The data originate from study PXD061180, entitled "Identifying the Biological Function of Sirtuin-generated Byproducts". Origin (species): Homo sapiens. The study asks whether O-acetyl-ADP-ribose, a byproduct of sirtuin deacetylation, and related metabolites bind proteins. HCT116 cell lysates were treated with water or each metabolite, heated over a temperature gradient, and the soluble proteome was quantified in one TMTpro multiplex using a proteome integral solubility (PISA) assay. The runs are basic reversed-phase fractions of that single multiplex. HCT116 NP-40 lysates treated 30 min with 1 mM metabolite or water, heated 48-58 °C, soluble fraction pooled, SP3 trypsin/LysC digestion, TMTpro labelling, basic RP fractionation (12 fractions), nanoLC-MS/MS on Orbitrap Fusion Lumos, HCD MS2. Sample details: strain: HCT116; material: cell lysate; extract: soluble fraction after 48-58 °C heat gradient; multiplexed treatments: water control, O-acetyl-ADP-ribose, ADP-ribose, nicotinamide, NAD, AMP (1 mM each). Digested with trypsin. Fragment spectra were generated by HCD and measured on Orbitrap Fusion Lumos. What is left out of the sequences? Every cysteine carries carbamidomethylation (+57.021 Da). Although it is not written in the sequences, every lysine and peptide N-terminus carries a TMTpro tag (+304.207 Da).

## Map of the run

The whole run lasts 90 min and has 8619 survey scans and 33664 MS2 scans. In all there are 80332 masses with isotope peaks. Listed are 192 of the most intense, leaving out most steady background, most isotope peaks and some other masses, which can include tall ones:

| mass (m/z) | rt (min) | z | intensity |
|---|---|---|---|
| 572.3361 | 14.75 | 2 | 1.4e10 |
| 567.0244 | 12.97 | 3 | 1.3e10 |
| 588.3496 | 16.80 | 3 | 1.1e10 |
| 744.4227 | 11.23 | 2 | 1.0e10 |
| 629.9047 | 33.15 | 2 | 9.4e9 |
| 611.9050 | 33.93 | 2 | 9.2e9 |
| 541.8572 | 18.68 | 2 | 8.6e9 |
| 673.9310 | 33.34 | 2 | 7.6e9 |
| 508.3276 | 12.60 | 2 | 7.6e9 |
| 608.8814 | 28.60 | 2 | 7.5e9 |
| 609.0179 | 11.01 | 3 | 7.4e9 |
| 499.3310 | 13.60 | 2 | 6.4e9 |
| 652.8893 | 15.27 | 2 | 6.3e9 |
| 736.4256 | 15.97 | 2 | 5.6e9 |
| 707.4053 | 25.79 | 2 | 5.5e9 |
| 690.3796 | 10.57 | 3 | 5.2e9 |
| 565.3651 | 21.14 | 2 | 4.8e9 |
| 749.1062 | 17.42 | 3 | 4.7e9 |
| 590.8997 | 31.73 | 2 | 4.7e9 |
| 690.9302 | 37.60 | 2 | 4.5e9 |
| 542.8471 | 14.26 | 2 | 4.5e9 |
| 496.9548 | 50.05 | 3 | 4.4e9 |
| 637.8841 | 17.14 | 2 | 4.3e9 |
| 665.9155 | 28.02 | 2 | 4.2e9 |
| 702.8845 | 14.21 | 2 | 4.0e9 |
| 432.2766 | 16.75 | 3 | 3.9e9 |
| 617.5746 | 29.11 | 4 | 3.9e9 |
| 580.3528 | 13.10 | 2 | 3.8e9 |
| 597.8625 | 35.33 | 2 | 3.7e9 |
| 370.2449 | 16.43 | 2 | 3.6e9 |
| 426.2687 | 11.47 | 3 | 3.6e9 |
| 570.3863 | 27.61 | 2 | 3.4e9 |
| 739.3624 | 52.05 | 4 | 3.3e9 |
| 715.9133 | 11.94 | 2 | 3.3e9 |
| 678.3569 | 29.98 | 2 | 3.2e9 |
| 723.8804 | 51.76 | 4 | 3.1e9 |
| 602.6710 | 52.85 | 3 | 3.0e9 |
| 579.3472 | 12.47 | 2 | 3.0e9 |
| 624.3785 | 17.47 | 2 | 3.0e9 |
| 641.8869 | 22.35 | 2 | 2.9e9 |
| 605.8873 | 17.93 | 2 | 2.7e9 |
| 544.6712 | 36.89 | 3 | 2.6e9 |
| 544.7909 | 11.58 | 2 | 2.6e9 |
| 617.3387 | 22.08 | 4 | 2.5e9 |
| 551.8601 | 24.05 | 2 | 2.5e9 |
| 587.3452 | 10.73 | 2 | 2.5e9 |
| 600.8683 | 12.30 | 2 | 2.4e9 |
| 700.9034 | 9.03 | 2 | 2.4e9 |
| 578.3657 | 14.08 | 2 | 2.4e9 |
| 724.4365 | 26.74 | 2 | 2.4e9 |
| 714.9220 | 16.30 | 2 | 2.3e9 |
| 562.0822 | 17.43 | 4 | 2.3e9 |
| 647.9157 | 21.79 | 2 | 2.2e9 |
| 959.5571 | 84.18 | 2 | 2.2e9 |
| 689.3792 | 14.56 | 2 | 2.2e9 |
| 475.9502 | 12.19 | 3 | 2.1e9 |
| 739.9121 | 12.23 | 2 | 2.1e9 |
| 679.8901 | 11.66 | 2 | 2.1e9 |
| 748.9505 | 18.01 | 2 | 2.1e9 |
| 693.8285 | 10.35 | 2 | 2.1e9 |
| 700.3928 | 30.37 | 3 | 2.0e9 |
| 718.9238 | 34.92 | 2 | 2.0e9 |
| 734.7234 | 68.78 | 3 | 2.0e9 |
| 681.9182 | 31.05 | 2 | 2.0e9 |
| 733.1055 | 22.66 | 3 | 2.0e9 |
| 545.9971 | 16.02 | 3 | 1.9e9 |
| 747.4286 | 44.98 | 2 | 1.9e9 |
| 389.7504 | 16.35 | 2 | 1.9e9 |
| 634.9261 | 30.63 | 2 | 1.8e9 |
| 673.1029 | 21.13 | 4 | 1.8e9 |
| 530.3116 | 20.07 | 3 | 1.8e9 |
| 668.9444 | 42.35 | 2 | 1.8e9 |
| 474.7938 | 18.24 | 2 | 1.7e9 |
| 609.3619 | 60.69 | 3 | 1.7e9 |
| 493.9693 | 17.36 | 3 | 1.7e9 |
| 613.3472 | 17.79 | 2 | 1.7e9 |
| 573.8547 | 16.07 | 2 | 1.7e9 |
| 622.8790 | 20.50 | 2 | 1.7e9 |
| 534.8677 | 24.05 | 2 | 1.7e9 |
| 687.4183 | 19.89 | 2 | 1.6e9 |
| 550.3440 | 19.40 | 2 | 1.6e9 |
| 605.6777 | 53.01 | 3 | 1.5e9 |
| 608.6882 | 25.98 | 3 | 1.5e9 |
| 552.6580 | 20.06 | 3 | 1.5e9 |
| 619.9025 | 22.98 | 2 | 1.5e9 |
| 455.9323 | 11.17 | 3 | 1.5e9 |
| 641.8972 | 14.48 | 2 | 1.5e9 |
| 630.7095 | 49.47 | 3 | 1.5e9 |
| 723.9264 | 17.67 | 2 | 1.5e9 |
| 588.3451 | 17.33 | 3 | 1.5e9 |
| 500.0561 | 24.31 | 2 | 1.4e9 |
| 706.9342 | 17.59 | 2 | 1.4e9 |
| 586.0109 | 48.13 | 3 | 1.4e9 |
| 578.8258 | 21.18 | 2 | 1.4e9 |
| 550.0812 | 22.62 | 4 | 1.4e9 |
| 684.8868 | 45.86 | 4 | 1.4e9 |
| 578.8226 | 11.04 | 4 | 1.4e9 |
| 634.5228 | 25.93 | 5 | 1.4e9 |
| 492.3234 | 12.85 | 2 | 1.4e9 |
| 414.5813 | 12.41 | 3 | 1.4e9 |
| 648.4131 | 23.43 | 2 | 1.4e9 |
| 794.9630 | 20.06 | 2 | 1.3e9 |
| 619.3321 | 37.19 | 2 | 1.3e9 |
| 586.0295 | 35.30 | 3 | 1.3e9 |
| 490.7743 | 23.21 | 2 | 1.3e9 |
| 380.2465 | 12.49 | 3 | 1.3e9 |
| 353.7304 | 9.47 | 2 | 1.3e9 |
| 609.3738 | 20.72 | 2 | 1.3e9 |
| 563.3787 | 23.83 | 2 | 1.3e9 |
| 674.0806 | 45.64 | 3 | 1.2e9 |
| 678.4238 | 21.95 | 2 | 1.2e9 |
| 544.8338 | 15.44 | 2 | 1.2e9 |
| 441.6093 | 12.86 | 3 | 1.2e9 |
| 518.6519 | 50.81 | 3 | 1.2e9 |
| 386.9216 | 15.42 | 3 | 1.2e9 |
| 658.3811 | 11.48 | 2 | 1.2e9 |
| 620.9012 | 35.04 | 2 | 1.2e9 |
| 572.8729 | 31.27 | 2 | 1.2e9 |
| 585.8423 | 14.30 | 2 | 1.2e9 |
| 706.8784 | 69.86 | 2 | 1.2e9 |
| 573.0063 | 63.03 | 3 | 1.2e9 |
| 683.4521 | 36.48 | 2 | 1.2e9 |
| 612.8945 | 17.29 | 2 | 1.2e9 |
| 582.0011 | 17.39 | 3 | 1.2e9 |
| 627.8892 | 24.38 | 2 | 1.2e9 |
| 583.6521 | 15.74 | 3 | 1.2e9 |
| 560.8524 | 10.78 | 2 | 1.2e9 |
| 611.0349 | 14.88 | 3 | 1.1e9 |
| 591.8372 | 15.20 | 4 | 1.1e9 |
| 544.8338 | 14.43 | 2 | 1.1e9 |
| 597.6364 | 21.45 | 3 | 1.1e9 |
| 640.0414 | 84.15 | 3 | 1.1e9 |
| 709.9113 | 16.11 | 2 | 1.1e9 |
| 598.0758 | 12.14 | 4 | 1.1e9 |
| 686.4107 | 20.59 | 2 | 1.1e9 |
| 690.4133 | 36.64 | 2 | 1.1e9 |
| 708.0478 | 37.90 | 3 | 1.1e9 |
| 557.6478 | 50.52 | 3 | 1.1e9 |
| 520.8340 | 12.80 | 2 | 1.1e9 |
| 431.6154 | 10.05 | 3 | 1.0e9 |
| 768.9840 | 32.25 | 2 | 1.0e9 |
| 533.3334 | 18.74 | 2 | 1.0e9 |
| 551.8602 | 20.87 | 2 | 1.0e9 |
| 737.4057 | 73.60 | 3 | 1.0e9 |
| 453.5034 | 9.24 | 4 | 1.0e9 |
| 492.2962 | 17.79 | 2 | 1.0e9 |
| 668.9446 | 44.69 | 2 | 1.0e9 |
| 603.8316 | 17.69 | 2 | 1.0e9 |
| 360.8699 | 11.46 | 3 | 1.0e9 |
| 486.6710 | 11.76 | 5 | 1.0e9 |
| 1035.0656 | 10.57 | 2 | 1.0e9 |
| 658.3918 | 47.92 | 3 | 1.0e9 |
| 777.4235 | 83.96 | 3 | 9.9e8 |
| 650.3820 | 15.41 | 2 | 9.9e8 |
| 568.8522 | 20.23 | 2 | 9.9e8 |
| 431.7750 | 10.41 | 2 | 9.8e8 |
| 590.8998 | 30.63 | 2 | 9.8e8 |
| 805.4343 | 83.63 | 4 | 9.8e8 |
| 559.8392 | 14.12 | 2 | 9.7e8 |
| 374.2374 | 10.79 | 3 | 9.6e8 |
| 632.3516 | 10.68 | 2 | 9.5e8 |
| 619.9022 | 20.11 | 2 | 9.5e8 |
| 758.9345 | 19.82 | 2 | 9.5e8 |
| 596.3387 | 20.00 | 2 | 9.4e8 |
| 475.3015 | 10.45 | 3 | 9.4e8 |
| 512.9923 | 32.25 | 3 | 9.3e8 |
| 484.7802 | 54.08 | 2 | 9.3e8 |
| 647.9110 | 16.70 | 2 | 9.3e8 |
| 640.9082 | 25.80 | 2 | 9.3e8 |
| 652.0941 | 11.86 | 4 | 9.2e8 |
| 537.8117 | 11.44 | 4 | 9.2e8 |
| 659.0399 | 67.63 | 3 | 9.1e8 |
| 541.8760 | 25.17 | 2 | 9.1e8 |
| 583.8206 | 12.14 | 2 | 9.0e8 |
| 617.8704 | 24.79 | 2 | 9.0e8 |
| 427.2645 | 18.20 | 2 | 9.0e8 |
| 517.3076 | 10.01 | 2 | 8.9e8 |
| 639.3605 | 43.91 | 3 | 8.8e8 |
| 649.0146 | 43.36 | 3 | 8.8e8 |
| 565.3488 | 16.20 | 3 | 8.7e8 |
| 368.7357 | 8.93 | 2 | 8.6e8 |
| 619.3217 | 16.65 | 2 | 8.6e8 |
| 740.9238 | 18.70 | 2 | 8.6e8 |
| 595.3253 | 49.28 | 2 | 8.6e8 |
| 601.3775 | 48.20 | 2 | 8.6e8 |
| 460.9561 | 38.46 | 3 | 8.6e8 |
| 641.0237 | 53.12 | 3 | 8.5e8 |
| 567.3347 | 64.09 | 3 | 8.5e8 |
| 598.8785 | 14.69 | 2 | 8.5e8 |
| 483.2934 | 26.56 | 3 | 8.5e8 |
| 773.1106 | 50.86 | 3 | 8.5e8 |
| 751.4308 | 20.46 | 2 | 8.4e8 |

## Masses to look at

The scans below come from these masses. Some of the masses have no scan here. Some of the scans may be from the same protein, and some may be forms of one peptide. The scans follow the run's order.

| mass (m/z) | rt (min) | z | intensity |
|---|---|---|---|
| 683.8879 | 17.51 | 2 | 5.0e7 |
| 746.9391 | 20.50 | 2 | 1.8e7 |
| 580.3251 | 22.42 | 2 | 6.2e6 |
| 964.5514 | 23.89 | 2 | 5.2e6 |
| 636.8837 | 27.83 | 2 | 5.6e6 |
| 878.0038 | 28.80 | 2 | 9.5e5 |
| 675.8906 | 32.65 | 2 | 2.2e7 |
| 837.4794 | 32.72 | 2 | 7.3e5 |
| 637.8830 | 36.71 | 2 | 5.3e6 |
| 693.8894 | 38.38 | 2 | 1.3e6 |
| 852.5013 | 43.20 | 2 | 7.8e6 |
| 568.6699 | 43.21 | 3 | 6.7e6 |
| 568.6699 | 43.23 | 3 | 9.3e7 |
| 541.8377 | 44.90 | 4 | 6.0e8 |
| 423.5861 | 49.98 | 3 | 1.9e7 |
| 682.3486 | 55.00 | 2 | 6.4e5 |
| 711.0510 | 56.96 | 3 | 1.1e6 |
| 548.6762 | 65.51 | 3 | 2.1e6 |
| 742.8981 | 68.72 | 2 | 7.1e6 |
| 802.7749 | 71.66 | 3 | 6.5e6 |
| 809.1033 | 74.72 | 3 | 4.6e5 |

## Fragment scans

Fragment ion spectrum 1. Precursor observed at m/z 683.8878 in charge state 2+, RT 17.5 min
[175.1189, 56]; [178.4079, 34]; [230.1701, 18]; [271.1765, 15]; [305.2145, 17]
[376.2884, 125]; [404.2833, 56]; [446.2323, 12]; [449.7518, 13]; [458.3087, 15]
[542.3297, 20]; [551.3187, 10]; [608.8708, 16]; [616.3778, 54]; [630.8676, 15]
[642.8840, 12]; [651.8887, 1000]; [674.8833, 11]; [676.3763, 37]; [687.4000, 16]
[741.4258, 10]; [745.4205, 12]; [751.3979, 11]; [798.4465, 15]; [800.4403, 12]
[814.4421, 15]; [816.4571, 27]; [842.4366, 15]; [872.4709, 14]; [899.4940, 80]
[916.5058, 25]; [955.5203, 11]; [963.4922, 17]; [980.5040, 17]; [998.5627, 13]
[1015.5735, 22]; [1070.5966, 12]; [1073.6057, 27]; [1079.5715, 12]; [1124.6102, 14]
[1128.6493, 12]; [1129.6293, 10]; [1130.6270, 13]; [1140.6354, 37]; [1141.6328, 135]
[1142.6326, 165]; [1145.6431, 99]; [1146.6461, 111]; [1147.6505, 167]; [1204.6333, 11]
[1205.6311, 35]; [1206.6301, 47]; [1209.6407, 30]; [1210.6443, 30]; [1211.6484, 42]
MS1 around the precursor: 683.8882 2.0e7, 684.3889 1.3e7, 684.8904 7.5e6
Sequences that fit: {"VM(+15.99)AEGTAVLR": 0.99}
From: MOB-like protein phocein (MOB4, Q9Y3A3)
Matched peaks:
175.1189	y1 +R
458.3087	y4 +AVL
616.3778	y6 +GT
745.4205	y7 +E
816.4571	y8 +A
963.4922	y9 +M(+15.99)
404.2833	b1 +V
551.3187	b2 +M(+15.99)
751.3979	b4 +AE
980.5040	b7 +GTA
1079.5715	b8 +V
271.1765	y2-NH3
542.3297	y5-NH3
798.4465	y8-H2O
899.4940	y9-CH4SO
687.4000	b4-CH4SO
916.5058	b7-CH4SO
1015.5735	b8-CH4SO
376.2884	a1
651.8887	p-CH4SO++
674.8833	p-H2O++
305.2145	whole tag

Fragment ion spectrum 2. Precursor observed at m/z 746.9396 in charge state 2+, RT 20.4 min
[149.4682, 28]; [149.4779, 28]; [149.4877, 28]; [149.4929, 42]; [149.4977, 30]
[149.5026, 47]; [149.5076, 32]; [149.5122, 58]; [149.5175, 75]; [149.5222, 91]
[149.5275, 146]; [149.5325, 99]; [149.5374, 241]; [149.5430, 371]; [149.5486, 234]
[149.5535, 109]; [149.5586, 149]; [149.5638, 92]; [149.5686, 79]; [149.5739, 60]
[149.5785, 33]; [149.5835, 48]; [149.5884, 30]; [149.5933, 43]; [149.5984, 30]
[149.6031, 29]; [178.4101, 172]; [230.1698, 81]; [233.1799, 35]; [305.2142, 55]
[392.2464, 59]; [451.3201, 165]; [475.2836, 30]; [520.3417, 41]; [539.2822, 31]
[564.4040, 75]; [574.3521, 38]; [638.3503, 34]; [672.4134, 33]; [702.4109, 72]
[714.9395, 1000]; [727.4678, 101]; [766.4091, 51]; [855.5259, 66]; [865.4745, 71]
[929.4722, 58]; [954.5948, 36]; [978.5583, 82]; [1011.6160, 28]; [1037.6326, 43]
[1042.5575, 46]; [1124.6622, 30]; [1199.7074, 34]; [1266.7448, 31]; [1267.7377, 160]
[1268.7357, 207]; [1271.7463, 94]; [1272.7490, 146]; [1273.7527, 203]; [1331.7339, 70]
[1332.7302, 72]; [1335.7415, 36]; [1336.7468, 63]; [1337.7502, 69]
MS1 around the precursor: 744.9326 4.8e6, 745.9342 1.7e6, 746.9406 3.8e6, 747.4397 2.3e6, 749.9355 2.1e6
Sequences that fit: {"SM(+15.99)VQYLK": 0.90}
From: Isoamyl acetate-hydrolyzing esterase 1 homolog (IAH1, Q2TAA2)
Matched peaks:
451.3201	y1 +K
564.4040	y2 +L
727.4678	y3 +Y
855.5259	y4 +Q
954.5948	y5 +V
392.2464	b1 +S
539.2822	b2 +M(+15.99)
638.3503	b3 +V
766.4091	b4 +Q
929.4722	b5 +Y
1042.5575	b6 +L
1037.6326	y6-CH4SO
475.2836	b2-CH4SO
574.3521	b3-CH4SO
702.4109	b4-CH4SO
865.4745	b5-CH4SO
978.5583	b6-CH4SO
714.9395	p-CH4SO++
305.2142	whole tag

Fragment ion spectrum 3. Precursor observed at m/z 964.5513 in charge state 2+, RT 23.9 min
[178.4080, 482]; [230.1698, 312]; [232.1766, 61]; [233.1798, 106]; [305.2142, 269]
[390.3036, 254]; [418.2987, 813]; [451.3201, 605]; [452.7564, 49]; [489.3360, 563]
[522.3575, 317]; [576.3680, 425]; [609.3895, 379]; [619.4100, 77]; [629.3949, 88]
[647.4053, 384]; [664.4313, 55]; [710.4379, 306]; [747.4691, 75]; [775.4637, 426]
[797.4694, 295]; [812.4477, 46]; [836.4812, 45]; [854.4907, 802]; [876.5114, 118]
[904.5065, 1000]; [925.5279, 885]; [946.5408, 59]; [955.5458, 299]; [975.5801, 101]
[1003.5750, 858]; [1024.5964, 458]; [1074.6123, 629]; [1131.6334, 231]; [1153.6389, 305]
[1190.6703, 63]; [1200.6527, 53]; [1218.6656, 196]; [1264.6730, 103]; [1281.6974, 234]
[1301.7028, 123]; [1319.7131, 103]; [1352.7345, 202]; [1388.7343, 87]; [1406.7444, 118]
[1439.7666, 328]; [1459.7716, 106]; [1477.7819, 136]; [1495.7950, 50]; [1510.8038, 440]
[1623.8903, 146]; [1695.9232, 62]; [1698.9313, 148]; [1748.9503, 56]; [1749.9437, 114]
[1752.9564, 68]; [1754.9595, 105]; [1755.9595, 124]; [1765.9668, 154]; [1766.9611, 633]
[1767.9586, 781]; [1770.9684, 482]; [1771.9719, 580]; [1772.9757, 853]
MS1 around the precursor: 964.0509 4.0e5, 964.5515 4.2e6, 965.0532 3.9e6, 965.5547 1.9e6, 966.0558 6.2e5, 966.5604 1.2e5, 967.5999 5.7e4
Sequences that fit: {"LASAQEVAGSTSAK": 0.99}
From: UPF0688 protein C1orf174 (C1orf174, Q8IYL3)
Matched peaks:
451.3201	y1 +K
522.3575	y2 +A
609.3895	y3 +S
710.4379	y4 +T
797.4694	y5 +S
854.4907	y6 +G
925.5279	y7 +A
1024.5964	y8 +V
1153.6389	y9 +E
1281.6974	y10 +Q
1352.7345	y11 +A
1439.7666	y12 +S
1510.8038	y13 +A
418.2987	b1 +L
489.3360	b2 +A
576.3680	b3 +S
647.4053	b4 +A
775.4637	b5 +Q
904.5065	b6 +E
1003.5750	b7 +V
1074.6123	b8 +A
1131.6334	b9 +G
1218.6656	b10 +S
1319.7131	b11 +T
1406.7444	b12 +S
1477.7819	b13 +A
836.4812	y6-H2O
1264.6730	y10-NH3
629.3949	b4-H2O
1200.6527	b10-H2O
1301.7028	b11-H2O
1388.7343	b12-H2O
1459.7716	b13-H2O
390.3036	a1
619.4100	a4
747.4691	a5
876.5114	a6
975.5801	a7
1190.6703	a10
955.5458	p-H2O++
305.2142	whole tag

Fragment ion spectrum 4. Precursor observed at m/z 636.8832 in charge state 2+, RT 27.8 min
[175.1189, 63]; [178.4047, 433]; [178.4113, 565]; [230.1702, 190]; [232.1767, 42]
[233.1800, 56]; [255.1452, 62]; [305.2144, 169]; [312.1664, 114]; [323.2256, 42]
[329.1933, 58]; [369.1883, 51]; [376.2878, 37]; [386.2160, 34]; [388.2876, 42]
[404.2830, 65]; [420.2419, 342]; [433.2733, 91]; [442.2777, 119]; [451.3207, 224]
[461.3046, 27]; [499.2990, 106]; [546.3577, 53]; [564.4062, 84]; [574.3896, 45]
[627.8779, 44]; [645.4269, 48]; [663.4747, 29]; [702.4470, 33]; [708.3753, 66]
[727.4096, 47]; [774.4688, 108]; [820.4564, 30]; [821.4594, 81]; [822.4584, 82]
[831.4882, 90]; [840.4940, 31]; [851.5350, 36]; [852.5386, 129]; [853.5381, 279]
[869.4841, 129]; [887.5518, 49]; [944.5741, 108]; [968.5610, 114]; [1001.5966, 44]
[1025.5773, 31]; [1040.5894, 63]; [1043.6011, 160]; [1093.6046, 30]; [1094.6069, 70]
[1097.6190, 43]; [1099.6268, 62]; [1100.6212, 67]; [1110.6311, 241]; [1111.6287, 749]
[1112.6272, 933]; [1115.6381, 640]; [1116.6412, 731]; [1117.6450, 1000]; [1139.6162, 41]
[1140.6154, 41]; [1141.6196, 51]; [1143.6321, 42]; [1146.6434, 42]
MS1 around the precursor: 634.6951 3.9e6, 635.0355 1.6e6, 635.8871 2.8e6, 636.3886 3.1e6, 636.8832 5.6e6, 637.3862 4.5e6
Sequences that fit: {"VGIQELGPR": 0.90}
From: Ribosome production factor 1 (RPF1, Q9H9Y2)
Matched peaks:
175.1189	y1 +R
329.1933	y3 +GP
442.2777	y4 +L
869.4841	y8
404.2830	b1 +V
461.3046	b2 +G
574.3896	b3 +I
702.4470	b4 +Q
831.4882	b5 +E
944.5741	b6 +L
1001.5966	b7 +G
255.1452	y2-NH3
312.1664	y3-NH3
376.2878	a1
627.8779	p-H2O++
305.2144	whole tag

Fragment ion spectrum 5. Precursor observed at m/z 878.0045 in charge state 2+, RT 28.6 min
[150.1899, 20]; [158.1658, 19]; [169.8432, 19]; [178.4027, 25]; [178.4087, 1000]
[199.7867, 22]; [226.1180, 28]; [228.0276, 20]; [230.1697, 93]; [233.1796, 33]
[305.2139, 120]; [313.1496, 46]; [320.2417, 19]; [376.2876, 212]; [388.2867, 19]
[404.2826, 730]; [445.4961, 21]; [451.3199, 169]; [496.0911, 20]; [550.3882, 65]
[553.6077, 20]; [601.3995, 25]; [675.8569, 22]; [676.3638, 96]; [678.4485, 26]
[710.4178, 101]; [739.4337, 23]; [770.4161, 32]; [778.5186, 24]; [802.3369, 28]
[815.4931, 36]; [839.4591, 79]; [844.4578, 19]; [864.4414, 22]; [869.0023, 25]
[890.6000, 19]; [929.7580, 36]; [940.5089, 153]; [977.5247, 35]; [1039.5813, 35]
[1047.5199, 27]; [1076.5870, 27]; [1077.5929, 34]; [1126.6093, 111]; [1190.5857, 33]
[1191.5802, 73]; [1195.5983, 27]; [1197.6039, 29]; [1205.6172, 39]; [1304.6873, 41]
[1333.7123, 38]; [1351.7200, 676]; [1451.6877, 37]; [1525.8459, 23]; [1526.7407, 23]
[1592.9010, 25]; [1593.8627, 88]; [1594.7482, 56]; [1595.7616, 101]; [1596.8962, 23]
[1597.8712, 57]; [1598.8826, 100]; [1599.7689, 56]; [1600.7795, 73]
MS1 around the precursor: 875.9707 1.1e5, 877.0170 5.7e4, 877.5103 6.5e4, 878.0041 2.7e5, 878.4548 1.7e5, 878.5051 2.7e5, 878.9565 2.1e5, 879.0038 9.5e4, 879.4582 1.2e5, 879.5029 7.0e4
Sequences that fit: {"VPQSVTECVK": 0.99}
From: Poly(rC)-binding protein 1 (PCBP1, Q15365)
Matched peaks:
451.3199	y1 +K
550.3882	y2 +V
710.4178	y3 +C
839.4591	y4 +E
940.5089	y5 +T
1039.5813	y6 +V
1126.6093	y7 +S
1351.7200	y9 +PQ
676.3638	y9++
404.2826	b1 +V
815.4931	b5
1205.6172	b8 +TEC
1304.6873	b9 +V
1333.7123	y9-H2O
376.2876	a1
601.3995	a3
869.0023	p-H2O++
226.1180	int. PQ
313.1496	int. PQS
305.2139	whole tag

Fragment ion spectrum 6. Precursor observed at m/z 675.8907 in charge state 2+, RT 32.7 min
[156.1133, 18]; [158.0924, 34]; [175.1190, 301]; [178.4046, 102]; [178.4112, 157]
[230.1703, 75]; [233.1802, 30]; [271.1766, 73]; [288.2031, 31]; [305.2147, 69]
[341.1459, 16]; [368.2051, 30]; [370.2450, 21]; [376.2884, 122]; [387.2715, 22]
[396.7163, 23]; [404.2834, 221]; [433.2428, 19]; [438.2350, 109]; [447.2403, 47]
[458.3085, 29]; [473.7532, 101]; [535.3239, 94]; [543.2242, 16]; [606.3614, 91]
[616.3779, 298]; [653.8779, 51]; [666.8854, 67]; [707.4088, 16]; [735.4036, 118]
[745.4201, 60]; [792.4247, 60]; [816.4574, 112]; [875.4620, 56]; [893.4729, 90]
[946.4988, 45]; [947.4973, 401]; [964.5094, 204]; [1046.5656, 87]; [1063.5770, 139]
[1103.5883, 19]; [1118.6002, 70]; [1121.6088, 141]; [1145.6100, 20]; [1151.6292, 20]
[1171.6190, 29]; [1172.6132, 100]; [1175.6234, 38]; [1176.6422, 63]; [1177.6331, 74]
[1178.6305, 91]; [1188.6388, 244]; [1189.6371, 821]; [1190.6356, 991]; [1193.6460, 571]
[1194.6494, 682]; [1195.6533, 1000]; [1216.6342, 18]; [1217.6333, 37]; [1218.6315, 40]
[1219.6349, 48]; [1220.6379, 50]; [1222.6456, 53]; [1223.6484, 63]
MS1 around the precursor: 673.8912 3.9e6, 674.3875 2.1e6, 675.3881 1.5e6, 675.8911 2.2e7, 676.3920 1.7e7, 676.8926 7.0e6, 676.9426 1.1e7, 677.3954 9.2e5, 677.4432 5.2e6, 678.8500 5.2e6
Relative to scan 1, the neutral mass is about 15.99 Da lighter. Recurring here: scan 1's b1, y1, y4, y6, y7 and y8. Shifted by that mass: scan 1's b2 to 535.3239, b4 to 735.4036, b7 to 964.5094, b8 to 1063.5770, y9 to 947.4973.
Sequences that fit: {"VMAEGTAVLR": 0.99}
From: MOB-like protein phocein (MOB4, Q9Y3A3)
Matched peaks:
175.1190	y1 +R
288.2031	y2 +L
387.2715	y3 +V
458.3085	y4 +A
616.3779	y6 +GT
745.4201	y7 +E
816.4574	y8 +A
947.4973	y9 +M
404.2834	b1 +V
535.3239	b2 +M
606.3614	b3 +A
735.4036	b4 +E
792.4247	b5 +G
893.4729	b6 +T
964.5094	b7 +A
1063.5770	b8 +V
158.0924	y1-NH3
271.1766	y2-NH3
370.2450	y3-NH3
875.4620	b6-H2O
946.4988	b7-H2O
376.2884	a1
707.4088	a4
666.8854	p-H2O++
305.2147	whole tag

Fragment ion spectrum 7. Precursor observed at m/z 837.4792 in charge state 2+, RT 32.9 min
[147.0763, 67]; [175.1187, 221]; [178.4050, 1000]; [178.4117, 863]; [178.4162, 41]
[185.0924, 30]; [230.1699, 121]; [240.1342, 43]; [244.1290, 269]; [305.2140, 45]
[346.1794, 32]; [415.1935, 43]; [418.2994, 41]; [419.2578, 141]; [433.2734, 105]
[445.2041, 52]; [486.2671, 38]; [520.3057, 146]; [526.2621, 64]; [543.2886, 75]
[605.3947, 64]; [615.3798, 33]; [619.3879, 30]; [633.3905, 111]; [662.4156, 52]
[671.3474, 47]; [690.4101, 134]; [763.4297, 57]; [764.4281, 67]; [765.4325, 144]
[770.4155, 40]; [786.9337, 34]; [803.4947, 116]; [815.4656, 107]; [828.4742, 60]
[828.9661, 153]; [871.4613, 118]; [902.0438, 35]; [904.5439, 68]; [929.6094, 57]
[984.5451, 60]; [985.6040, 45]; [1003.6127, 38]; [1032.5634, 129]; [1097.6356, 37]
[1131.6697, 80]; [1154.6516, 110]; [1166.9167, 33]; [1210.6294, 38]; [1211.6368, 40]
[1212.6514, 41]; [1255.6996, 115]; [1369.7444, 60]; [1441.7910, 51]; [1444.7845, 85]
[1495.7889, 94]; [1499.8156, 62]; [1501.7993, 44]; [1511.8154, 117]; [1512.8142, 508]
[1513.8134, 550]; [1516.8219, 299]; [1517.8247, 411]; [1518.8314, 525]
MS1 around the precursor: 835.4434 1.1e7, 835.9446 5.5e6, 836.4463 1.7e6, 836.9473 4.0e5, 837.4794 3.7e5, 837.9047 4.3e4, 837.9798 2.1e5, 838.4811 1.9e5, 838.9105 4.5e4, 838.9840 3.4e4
Sequences that fit: {"NTGLITVQGPVDR": 0.99}
From: Protocadherin-1 (PCDH1, Q08174)
Matched peaks:
175.1187	y1 +R
486.2671	y4 +PVD
543.2886	y5 +G
671.3474	y6 +Q
770.4155	y7 +V
871.4613	y8 +T
984.5451	y9 +I
1097.6356	y10 +L
1154.6516	y11 +G
1255.6996	y12 +T
419.2578	b1 +N
520.3057	b2 +T
690.4101	b4 +GL
803.4947	b5 +I
904.5439	b6 +T
1003.6127	b7 +V
1131.6697	b8 +Q
526.2621	y5-NH3
985.6040	b7-H2O
662.4156	a4
828.4742	p-H2O++
828.9661	p-NH3++
305.2140	whole tag

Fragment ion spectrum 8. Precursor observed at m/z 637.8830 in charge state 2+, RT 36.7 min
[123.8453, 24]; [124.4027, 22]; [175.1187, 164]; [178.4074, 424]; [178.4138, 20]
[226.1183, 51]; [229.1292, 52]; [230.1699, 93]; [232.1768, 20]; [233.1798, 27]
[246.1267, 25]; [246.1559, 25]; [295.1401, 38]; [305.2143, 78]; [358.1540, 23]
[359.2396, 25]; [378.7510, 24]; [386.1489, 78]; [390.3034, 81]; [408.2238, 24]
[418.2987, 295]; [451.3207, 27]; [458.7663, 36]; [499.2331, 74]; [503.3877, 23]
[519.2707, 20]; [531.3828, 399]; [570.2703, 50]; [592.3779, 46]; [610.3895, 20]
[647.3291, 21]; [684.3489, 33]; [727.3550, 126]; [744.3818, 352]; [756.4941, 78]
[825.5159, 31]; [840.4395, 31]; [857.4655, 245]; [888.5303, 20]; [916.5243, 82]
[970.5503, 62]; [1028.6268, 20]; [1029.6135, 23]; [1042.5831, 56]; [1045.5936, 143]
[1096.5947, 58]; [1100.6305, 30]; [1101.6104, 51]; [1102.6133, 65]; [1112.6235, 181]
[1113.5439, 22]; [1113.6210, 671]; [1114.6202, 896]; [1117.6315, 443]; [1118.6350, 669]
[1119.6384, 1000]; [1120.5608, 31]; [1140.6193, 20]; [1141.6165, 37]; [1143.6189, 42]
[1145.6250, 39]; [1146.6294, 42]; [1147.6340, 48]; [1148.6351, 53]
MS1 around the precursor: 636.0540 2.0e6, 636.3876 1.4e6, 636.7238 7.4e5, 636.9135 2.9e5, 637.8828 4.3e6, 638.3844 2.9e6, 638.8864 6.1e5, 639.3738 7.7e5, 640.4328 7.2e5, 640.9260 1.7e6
Sequences that fit: {"IIPQCIAR": 0.99}
From: Ribosome production factor 1 (RPF1, Q9H9Y2)
Matched peaks:
175.1187	y1 +R
246.1559	y2 +A
359.2396	y3 +I
519.2707	y4 +C
647.3291	y5 +Q
744.3818	y6 +P
857.4655	y7 +I
418.2987	b1 +I
531.3828	b2 +I
756.4941	b4 +PQ
916.5243	b5 +C
1029.6135	b6 +I
229.1292	y2-NH3
727.3550	y6-NH3
840.4395	y7-NH3
390.3034	a1
503.3877	a2
888.5303	a5
386.1489	int. PQC
499.2331	int. IPQC
570.2703	int. PQCIA
305.2143	whole tag

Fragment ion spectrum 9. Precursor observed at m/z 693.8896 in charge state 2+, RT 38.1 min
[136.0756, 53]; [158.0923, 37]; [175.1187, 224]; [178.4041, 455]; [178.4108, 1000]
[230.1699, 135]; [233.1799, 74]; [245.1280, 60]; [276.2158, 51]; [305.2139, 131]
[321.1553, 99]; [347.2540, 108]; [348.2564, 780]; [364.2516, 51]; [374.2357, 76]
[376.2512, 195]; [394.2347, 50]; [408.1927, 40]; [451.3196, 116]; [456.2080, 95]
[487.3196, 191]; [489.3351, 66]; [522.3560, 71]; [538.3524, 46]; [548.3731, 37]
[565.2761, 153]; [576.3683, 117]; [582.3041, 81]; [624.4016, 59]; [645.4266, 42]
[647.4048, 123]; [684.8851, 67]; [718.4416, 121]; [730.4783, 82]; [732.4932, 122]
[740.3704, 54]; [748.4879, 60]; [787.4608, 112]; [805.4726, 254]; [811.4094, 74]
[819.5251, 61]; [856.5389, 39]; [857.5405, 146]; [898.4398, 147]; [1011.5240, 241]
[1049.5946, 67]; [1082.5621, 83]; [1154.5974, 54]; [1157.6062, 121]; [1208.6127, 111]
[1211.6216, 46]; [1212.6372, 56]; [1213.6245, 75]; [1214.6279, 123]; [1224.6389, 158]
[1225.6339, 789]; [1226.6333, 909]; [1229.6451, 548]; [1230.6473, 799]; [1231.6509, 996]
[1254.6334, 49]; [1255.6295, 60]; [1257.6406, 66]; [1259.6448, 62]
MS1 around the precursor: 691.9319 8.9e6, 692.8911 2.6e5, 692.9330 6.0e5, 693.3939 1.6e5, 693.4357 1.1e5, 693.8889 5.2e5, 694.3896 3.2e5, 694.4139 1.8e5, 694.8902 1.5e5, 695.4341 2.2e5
Sequences that fit: {"ALSAASPFYR": 0.99}
From: Glutamate--cysteine ligase catalytic subunit (GCLC, P48506)
Matched peaks:
175.1187	y1 +R
582.3041	y4 +PFY
740.3704	y6 +AS
811.4094	y7 +A
898.4398	y8 +S
1011.5240	y9 +L
376.2512	b1 +A
489.3351	b2 +L
576.3683	b3 +S
647.4048	b4 +A
718.4416	b5 +A
805.4726	b6 +S
1049.5946	b8 +PF
158.0923	y1-NH3
321.1553	y2-NH3
565.2761	y4-NH3
787.4608	b6-H2O
348.2564	a1
548.3731	a3
684.8851	p-H2O++
408.1927	int. PFY
136.0756	imm(Y)
305.2139	whole tag

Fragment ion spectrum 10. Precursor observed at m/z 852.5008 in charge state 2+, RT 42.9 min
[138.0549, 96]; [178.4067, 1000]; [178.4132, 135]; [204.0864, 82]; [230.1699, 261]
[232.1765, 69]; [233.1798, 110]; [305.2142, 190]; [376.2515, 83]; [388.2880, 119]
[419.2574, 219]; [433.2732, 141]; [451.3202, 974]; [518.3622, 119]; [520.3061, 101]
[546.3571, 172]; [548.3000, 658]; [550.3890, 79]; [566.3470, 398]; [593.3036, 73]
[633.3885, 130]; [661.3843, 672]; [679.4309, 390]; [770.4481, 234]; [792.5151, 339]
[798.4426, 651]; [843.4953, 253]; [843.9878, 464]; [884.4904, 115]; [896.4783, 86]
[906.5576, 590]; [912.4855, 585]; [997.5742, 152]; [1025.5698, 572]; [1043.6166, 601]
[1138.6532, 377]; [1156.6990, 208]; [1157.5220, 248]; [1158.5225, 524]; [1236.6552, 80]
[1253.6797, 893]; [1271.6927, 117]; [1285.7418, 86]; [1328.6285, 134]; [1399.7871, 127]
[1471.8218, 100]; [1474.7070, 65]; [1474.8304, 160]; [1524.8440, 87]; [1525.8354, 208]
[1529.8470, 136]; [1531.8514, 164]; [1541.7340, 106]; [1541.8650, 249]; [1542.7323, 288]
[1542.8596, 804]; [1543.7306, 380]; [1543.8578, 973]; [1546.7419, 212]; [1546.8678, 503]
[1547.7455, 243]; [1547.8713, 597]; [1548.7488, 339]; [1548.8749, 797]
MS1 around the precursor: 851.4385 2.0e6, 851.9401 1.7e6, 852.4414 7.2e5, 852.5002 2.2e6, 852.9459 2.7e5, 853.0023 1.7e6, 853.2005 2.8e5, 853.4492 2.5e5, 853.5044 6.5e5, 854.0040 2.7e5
Sequences that fit: {"NELHNLLDK": 0.99}
From: ADP-ribosylation factor-like protein 8A (ARL8A, Q96BM9) (or a close relative)
Matched peaks:
451.3202	y1 +K
566.3470	y2 +D
679.4309	y3 +L
792.5151	y4 +L
906.5576	y5 +N
1043.6166	y6 +H
1156.6990	y7 +L
1285.7418	y8 +E
419.2574	b1 +N
548.3000	b2 +E
661.3843	b3 +L
798.4426	b4 +H
912.4855	b5 +N
1025.5698	b6 +L
1138.6532	b7 +L
1253.6797	b8 +D
1236.6552	b8-NH3
520.3061	a2
633.3885	a3
770.4481	a4
884.4904	a5
997.5742	a6
843.4953	p-H2O++
843.9878	p-NH3++
305.2142	whole tag

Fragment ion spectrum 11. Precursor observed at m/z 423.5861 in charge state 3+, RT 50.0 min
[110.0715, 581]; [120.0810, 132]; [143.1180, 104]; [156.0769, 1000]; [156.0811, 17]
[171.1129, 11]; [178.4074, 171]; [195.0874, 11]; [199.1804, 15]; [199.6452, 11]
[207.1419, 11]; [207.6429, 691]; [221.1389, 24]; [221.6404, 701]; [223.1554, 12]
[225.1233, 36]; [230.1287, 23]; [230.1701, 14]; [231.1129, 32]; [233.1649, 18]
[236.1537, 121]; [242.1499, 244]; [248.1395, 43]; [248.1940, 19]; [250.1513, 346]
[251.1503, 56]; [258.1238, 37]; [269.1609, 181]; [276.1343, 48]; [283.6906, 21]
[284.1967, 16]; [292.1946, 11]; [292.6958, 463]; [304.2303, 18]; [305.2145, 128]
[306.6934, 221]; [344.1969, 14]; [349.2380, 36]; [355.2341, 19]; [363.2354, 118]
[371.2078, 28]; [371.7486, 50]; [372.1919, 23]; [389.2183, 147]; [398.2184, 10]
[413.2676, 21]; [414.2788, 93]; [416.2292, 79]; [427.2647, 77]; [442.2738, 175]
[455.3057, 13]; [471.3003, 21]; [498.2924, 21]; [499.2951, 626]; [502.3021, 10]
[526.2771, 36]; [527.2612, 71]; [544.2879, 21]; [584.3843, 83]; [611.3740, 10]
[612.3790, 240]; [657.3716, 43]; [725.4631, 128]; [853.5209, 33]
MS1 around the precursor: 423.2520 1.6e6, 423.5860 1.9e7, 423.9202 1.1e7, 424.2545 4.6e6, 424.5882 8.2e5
Sequences that fit: {"HGILQFLH": 0.99}
From: Glutamate--cysteine ligase catalytic subunit (GCLC, P48506)
Matched peaks:
156.0769	y1 +H
269.1609	y2 +L
416.2292	y3 +F
544.2879	y4 +Q
657.3716	y5 +L
442.2738	b1 +H
221.6404	b1++
499.2951	b2 +G
250.1513	b2++
612.3790	b3 +I
306.6934	b3++
725.4631	b4 +L
363.2354	b4++
853.5209	b5 +Q
427.2647	b5++
251.1503	y2-H2O
398.2184	y3-H2O
526.2771	y4-H2O
527.2612	y4-NH3
414.2788	a1
471.3003	a2
584.3843	a3
143.1180	int. GI-CO
171.1129	int. GI
242.1499	int. LQ
248.1395	int. QF-CO
276.1343	int. QF
284.1967	int. GIL
355.2341	int. ILQ
389.2183	int. LQF
502.3021	int. ILQF
110.0715	imm(H)
120.0810	imm(F)
305.2145	whole tag

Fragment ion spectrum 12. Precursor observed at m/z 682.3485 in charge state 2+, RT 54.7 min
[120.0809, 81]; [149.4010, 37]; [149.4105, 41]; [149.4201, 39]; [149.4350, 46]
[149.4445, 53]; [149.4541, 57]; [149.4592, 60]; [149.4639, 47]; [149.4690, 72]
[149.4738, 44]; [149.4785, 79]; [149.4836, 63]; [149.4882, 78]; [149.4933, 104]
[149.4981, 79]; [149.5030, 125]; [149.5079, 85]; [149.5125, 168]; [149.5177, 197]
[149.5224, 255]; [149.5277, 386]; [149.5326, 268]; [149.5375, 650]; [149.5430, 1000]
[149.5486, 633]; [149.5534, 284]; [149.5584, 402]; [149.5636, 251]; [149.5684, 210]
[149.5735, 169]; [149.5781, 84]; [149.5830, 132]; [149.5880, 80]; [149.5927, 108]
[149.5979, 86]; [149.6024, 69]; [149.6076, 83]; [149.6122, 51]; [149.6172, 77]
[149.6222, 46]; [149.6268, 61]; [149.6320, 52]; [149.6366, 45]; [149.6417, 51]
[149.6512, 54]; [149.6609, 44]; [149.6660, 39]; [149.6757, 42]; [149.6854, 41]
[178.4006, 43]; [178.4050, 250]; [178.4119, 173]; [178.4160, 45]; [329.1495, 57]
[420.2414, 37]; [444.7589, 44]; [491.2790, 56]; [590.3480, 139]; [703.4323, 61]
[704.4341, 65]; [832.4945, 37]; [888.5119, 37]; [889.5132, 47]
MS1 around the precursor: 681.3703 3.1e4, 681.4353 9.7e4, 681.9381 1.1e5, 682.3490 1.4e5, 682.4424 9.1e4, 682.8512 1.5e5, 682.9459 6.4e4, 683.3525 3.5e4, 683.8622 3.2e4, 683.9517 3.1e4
Sequences that fit: {"DAVLQGM(+15.99)FY": 0.70}
From: Glutamate--cysteine ligase catalytic subunit (GCLC, P48506), if the peptide is right
Matched peaks:
329.1495	y2 +FY
420.2414	b1 +D
491.2790	b2 +A
590.3480	b3 +V
703.4323	b4 +L
888.5119	b6 +QG
120.0809	imm(F)

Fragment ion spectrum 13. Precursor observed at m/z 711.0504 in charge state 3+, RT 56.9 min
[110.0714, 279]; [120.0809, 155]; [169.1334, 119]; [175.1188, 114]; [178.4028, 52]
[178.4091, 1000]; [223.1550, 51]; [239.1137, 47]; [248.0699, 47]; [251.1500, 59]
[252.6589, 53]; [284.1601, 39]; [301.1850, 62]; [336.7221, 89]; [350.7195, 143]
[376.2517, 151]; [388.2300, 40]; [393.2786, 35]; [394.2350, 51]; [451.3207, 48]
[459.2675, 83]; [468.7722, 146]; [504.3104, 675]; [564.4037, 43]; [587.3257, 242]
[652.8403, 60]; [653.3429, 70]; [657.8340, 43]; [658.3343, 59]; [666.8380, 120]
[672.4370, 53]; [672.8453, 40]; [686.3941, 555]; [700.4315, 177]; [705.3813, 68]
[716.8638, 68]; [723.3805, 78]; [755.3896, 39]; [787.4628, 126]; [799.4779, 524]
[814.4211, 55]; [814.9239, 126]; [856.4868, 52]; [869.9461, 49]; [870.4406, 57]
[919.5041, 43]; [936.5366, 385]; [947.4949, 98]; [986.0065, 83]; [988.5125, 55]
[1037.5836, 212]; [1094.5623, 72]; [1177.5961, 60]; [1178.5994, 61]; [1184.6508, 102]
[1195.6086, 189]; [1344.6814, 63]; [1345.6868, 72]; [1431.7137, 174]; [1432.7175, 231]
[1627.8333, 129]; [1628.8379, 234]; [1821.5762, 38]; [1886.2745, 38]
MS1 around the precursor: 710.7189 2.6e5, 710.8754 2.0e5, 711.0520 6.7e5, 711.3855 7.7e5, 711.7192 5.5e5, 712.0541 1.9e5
Sequences that fit: {"AQPVSCFTHLVQANVR": 0.99}
From: Voltage-dependent calcium channel subunit alpha-2/delta-2 (CACNA2D2, Q9NY47)
Matched peaks:
175.1188	y1 +R
388.2300	y3 +NV
459.2675	y4 +A
587.3257	y5 +Q
686.3941	y6 +V
799.4779	y7 +L
936.5366	y8 +H
468.7722	y8++
1037.5836	y9 +T
1184.6508	y10 +F
1344.6814	y11 +C
672.8453	y11++
1431.7137	y12 +S
1627.8333	y14 +PV
814.4211	y14++
376.2517	b1 +A
504.3104	b2 +Q
700.4315	b4 +PV
787.4628	b5 +S
947.4949	b6 +C
1094.5623	b7 +F
1195.6086	b8 +T
666.8380	b9++ +H
723.3805	b10++ +L
919.5041	y8-NH3
869.9461	y15-NH3++
1177.5961	b8-H2O
657.8340	b9-H2O++
672.4370	a4
705.3813	p-NH3+++
223.1550	int. HL-CO
239.1137	int. TH
248.0699	int. SC
251.1500	int. HL
284.1601	int. PVS
110.0714	imm(H)
120.0809	imm(F)
658.3343	b9-H2O++ 13C
870.4406	y15-NH3++ 13C
1178.5994	b8-H2O 13C
1345.6868	y11 13C
1432.7175	y12 13C
1628.8379	y14 13C

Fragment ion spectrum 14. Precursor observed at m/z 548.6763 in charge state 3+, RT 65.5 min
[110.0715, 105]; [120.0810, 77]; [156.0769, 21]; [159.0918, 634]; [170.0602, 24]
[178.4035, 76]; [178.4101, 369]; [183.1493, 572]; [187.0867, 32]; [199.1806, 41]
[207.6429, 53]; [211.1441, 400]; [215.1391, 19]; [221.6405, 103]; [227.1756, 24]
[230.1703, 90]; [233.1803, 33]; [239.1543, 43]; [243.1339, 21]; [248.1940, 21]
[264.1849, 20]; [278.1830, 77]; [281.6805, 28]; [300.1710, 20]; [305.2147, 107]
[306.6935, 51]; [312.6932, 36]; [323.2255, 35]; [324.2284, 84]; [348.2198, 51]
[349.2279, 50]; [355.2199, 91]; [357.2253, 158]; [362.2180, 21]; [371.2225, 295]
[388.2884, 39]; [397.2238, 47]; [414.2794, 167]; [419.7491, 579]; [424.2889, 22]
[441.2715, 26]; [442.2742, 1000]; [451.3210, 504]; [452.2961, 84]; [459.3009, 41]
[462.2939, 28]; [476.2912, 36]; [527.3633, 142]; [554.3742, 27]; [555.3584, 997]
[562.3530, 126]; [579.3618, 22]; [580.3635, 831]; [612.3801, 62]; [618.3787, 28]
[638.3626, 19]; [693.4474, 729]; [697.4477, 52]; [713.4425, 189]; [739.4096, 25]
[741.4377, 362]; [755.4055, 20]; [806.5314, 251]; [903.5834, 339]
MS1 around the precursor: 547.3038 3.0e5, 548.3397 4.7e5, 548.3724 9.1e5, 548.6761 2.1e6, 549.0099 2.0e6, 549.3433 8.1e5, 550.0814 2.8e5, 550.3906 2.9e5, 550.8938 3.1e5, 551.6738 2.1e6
Sequences that fit: {"HLWPLIEK": 0.99}
From: Isoamyl acetate-hydrolyzing esterase 1 homolog (IAH1, Q2TAA2)
Matched peaks:
451.3210	y1 +K
580.3635	y2 +E
693.4474	y3 +I
806.5314	y4 +L
903.5834	y5 +P
452.2961	y5++
442.2742	b1 +H
221.6405	b1++
555.3584	b2 +L
278.1830	b2++
741.4377	b3 +W
371.2225	b3++
419.7491	b4++ +P
476.2912	b5++ +L
562.3530	y2-H2O
281.6805	y2-H2O++
362.2180	b3-H2O++
414.2794	a1
527.3633	a2
713.4425	a3
183.1493	int. PL-CO
199.1806	int. LI-CO
211.1441	int. PL
215.1391	int. IE-CO
227.1756	int. LI
243.1339	int. IE
300.1710	int. LW
324.2284	int. PLI
397.2238	int. LWP
110.0715	imm(H)
159.0918	imm(W)
305.2147	whole tag

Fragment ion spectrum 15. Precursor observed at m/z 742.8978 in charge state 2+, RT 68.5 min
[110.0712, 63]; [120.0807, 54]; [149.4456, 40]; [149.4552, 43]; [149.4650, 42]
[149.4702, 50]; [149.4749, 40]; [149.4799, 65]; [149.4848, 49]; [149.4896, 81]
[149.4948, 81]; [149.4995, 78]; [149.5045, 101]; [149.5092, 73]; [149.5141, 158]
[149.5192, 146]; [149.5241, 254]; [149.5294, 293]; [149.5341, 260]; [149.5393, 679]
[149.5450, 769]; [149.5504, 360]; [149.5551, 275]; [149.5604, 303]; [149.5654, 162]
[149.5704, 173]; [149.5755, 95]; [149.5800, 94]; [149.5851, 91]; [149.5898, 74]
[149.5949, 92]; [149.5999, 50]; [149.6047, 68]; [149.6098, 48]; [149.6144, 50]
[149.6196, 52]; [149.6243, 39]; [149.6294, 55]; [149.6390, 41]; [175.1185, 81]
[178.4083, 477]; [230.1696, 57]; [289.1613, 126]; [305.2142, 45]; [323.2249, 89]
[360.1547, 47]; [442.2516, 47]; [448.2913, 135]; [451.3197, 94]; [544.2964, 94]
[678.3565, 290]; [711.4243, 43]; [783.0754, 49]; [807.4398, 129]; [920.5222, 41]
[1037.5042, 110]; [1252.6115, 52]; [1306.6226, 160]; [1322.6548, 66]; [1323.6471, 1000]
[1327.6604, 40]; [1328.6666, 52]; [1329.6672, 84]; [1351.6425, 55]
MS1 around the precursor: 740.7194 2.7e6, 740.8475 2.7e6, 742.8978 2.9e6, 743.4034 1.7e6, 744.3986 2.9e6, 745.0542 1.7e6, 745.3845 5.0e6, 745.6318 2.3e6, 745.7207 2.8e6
Sequences that fit: unknown

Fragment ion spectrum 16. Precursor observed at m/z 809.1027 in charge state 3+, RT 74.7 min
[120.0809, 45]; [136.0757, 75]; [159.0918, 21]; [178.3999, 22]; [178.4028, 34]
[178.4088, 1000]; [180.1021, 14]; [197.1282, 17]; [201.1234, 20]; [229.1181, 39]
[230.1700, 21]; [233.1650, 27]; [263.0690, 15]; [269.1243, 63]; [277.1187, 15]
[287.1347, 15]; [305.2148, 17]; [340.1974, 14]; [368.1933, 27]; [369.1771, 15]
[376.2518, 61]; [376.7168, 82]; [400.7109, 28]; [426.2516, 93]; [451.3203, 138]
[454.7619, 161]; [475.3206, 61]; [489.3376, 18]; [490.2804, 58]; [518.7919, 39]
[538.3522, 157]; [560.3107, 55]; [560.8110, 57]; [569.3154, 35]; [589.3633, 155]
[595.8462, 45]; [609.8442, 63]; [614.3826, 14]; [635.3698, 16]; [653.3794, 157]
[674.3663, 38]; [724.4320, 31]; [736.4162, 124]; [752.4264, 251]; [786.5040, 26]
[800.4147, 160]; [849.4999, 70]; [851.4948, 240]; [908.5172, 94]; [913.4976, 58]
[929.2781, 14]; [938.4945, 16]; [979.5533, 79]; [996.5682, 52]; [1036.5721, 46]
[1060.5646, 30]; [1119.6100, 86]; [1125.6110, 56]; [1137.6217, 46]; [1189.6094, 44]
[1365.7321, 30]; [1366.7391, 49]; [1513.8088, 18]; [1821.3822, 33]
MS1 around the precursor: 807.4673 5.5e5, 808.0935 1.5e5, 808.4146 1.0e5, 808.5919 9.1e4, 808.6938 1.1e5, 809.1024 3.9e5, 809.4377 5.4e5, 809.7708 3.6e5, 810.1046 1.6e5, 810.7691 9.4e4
Sequences that fit: {"AVNYVGAGTVEFIM(+15.99)DSK": 0.99}
From: Methylcrotonoyl-CoA carboxylase subunit alpha, mitochondrial (MCCC1, Q96RQ3)
Matched peaks:
451.3203	y1 +K
538.3522	y2 +S
653.3794	y3 +D
800.4147	y4 +M(+15.99)
400.7109	y4++
913.4976	y5 +I
1060.5646	y6 +F
1189.6094	y7 +E
376.2518	b1 +A
475.3206	b2 +V
589.3633	b3 +N
752.4264	b4 +Y
851.4948	b5 +V
908.5172	b6 +G
979.5533	b7 +A
1036.5721	b8 +G
1137.6217	b9 +T
1365.7321	b11 +VE
635.3698	y3-H2O
736.4162	y4-CH4SO
849.4999	y5-CH4SO
996.5682	y6-CH4SO
1125.6110	y7-CH4SO
1119.6100	b9-H2O
724.4320	a4
201.1234	int. TV
229.1181	int. VE
263.0690	int. M(+15.99)D
277.1187	int. EF
287.1347	int. GAGT
120.0809	imm(F)
136.0757	imm(Y)
305.2148	whole tag
1366.7391	b11 13C

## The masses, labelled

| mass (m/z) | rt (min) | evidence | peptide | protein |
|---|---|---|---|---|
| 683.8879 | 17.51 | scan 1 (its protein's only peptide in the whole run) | VM(+15.99)AEGTAVLR | MOB4 (rests on one peptide) |
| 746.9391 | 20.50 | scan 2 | SM(+15.99)VQYLK | IAH1 |
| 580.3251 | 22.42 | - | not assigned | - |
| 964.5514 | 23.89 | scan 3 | LASAQEVAGSTSAK | C1orf174 |
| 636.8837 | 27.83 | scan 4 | VGIQELGPR | RPF1 |
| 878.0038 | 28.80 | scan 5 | VPQSVTECVK | PCBP1 |
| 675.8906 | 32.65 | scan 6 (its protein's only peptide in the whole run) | VMAEGTAVLR | MOB4 (rests on one peptide) |
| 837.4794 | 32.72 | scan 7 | NTGLITVQGPVDR | PCDH1 |
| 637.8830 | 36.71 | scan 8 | IIPQCIAR | RPF1 |
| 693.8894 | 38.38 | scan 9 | ALSAASPFYR | GCLC |
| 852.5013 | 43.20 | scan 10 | NELHNLLDK | ARL8A (or a close relative) |
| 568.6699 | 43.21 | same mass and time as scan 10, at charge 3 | NELHNLLDK | ARL8A (or a close relative) |
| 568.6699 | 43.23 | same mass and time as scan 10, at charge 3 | NELHNLLDK | ARL8A (or a close relative) |
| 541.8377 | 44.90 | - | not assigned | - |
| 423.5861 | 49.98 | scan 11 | HGILQFLH | GCLC |
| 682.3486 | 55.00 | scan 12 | DAVLQGM(+15.99)FY (uncertain) | GCLC, if the peptide is right |
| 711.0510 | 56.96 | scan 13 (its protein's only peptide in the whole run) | AQPVSCFTHLVQANVR | CACNA2D2 (rests on one peptide) |
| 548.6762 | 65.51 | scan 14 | HLWPLIEK | IAH1 |
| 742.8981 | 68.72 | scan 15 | not assigned | - |
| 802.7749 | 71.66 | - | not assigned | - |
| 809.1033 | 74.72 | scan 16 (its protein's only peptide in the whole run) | AVNYVGAGTVEFIM(+15.99)DSK | MCCC1 (rests on one peptide) |

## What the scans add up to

- Scans 2 and 14: 2 peptides of Isoamyl acetate-hydrolyzing esterase 1 homolog (IAH1, Q2TAA2). These scans cover residues 113-119 and 211-218 of its 248 residues.
- Scans 4 and 8: 2 peptides of Ribosome production factor 1 (RPF1, Q9H9Y2). These scans cover residues 183-190 and 303-311 of its 349 residues.
- Scans 9 and 11: 2 peptides of Glutamate--cysteine ligase catalytic subunit (GCLC, P48506). These scans cover residues 25-32 and 278-287 of its 637 residues. Scan 12 may belong here too.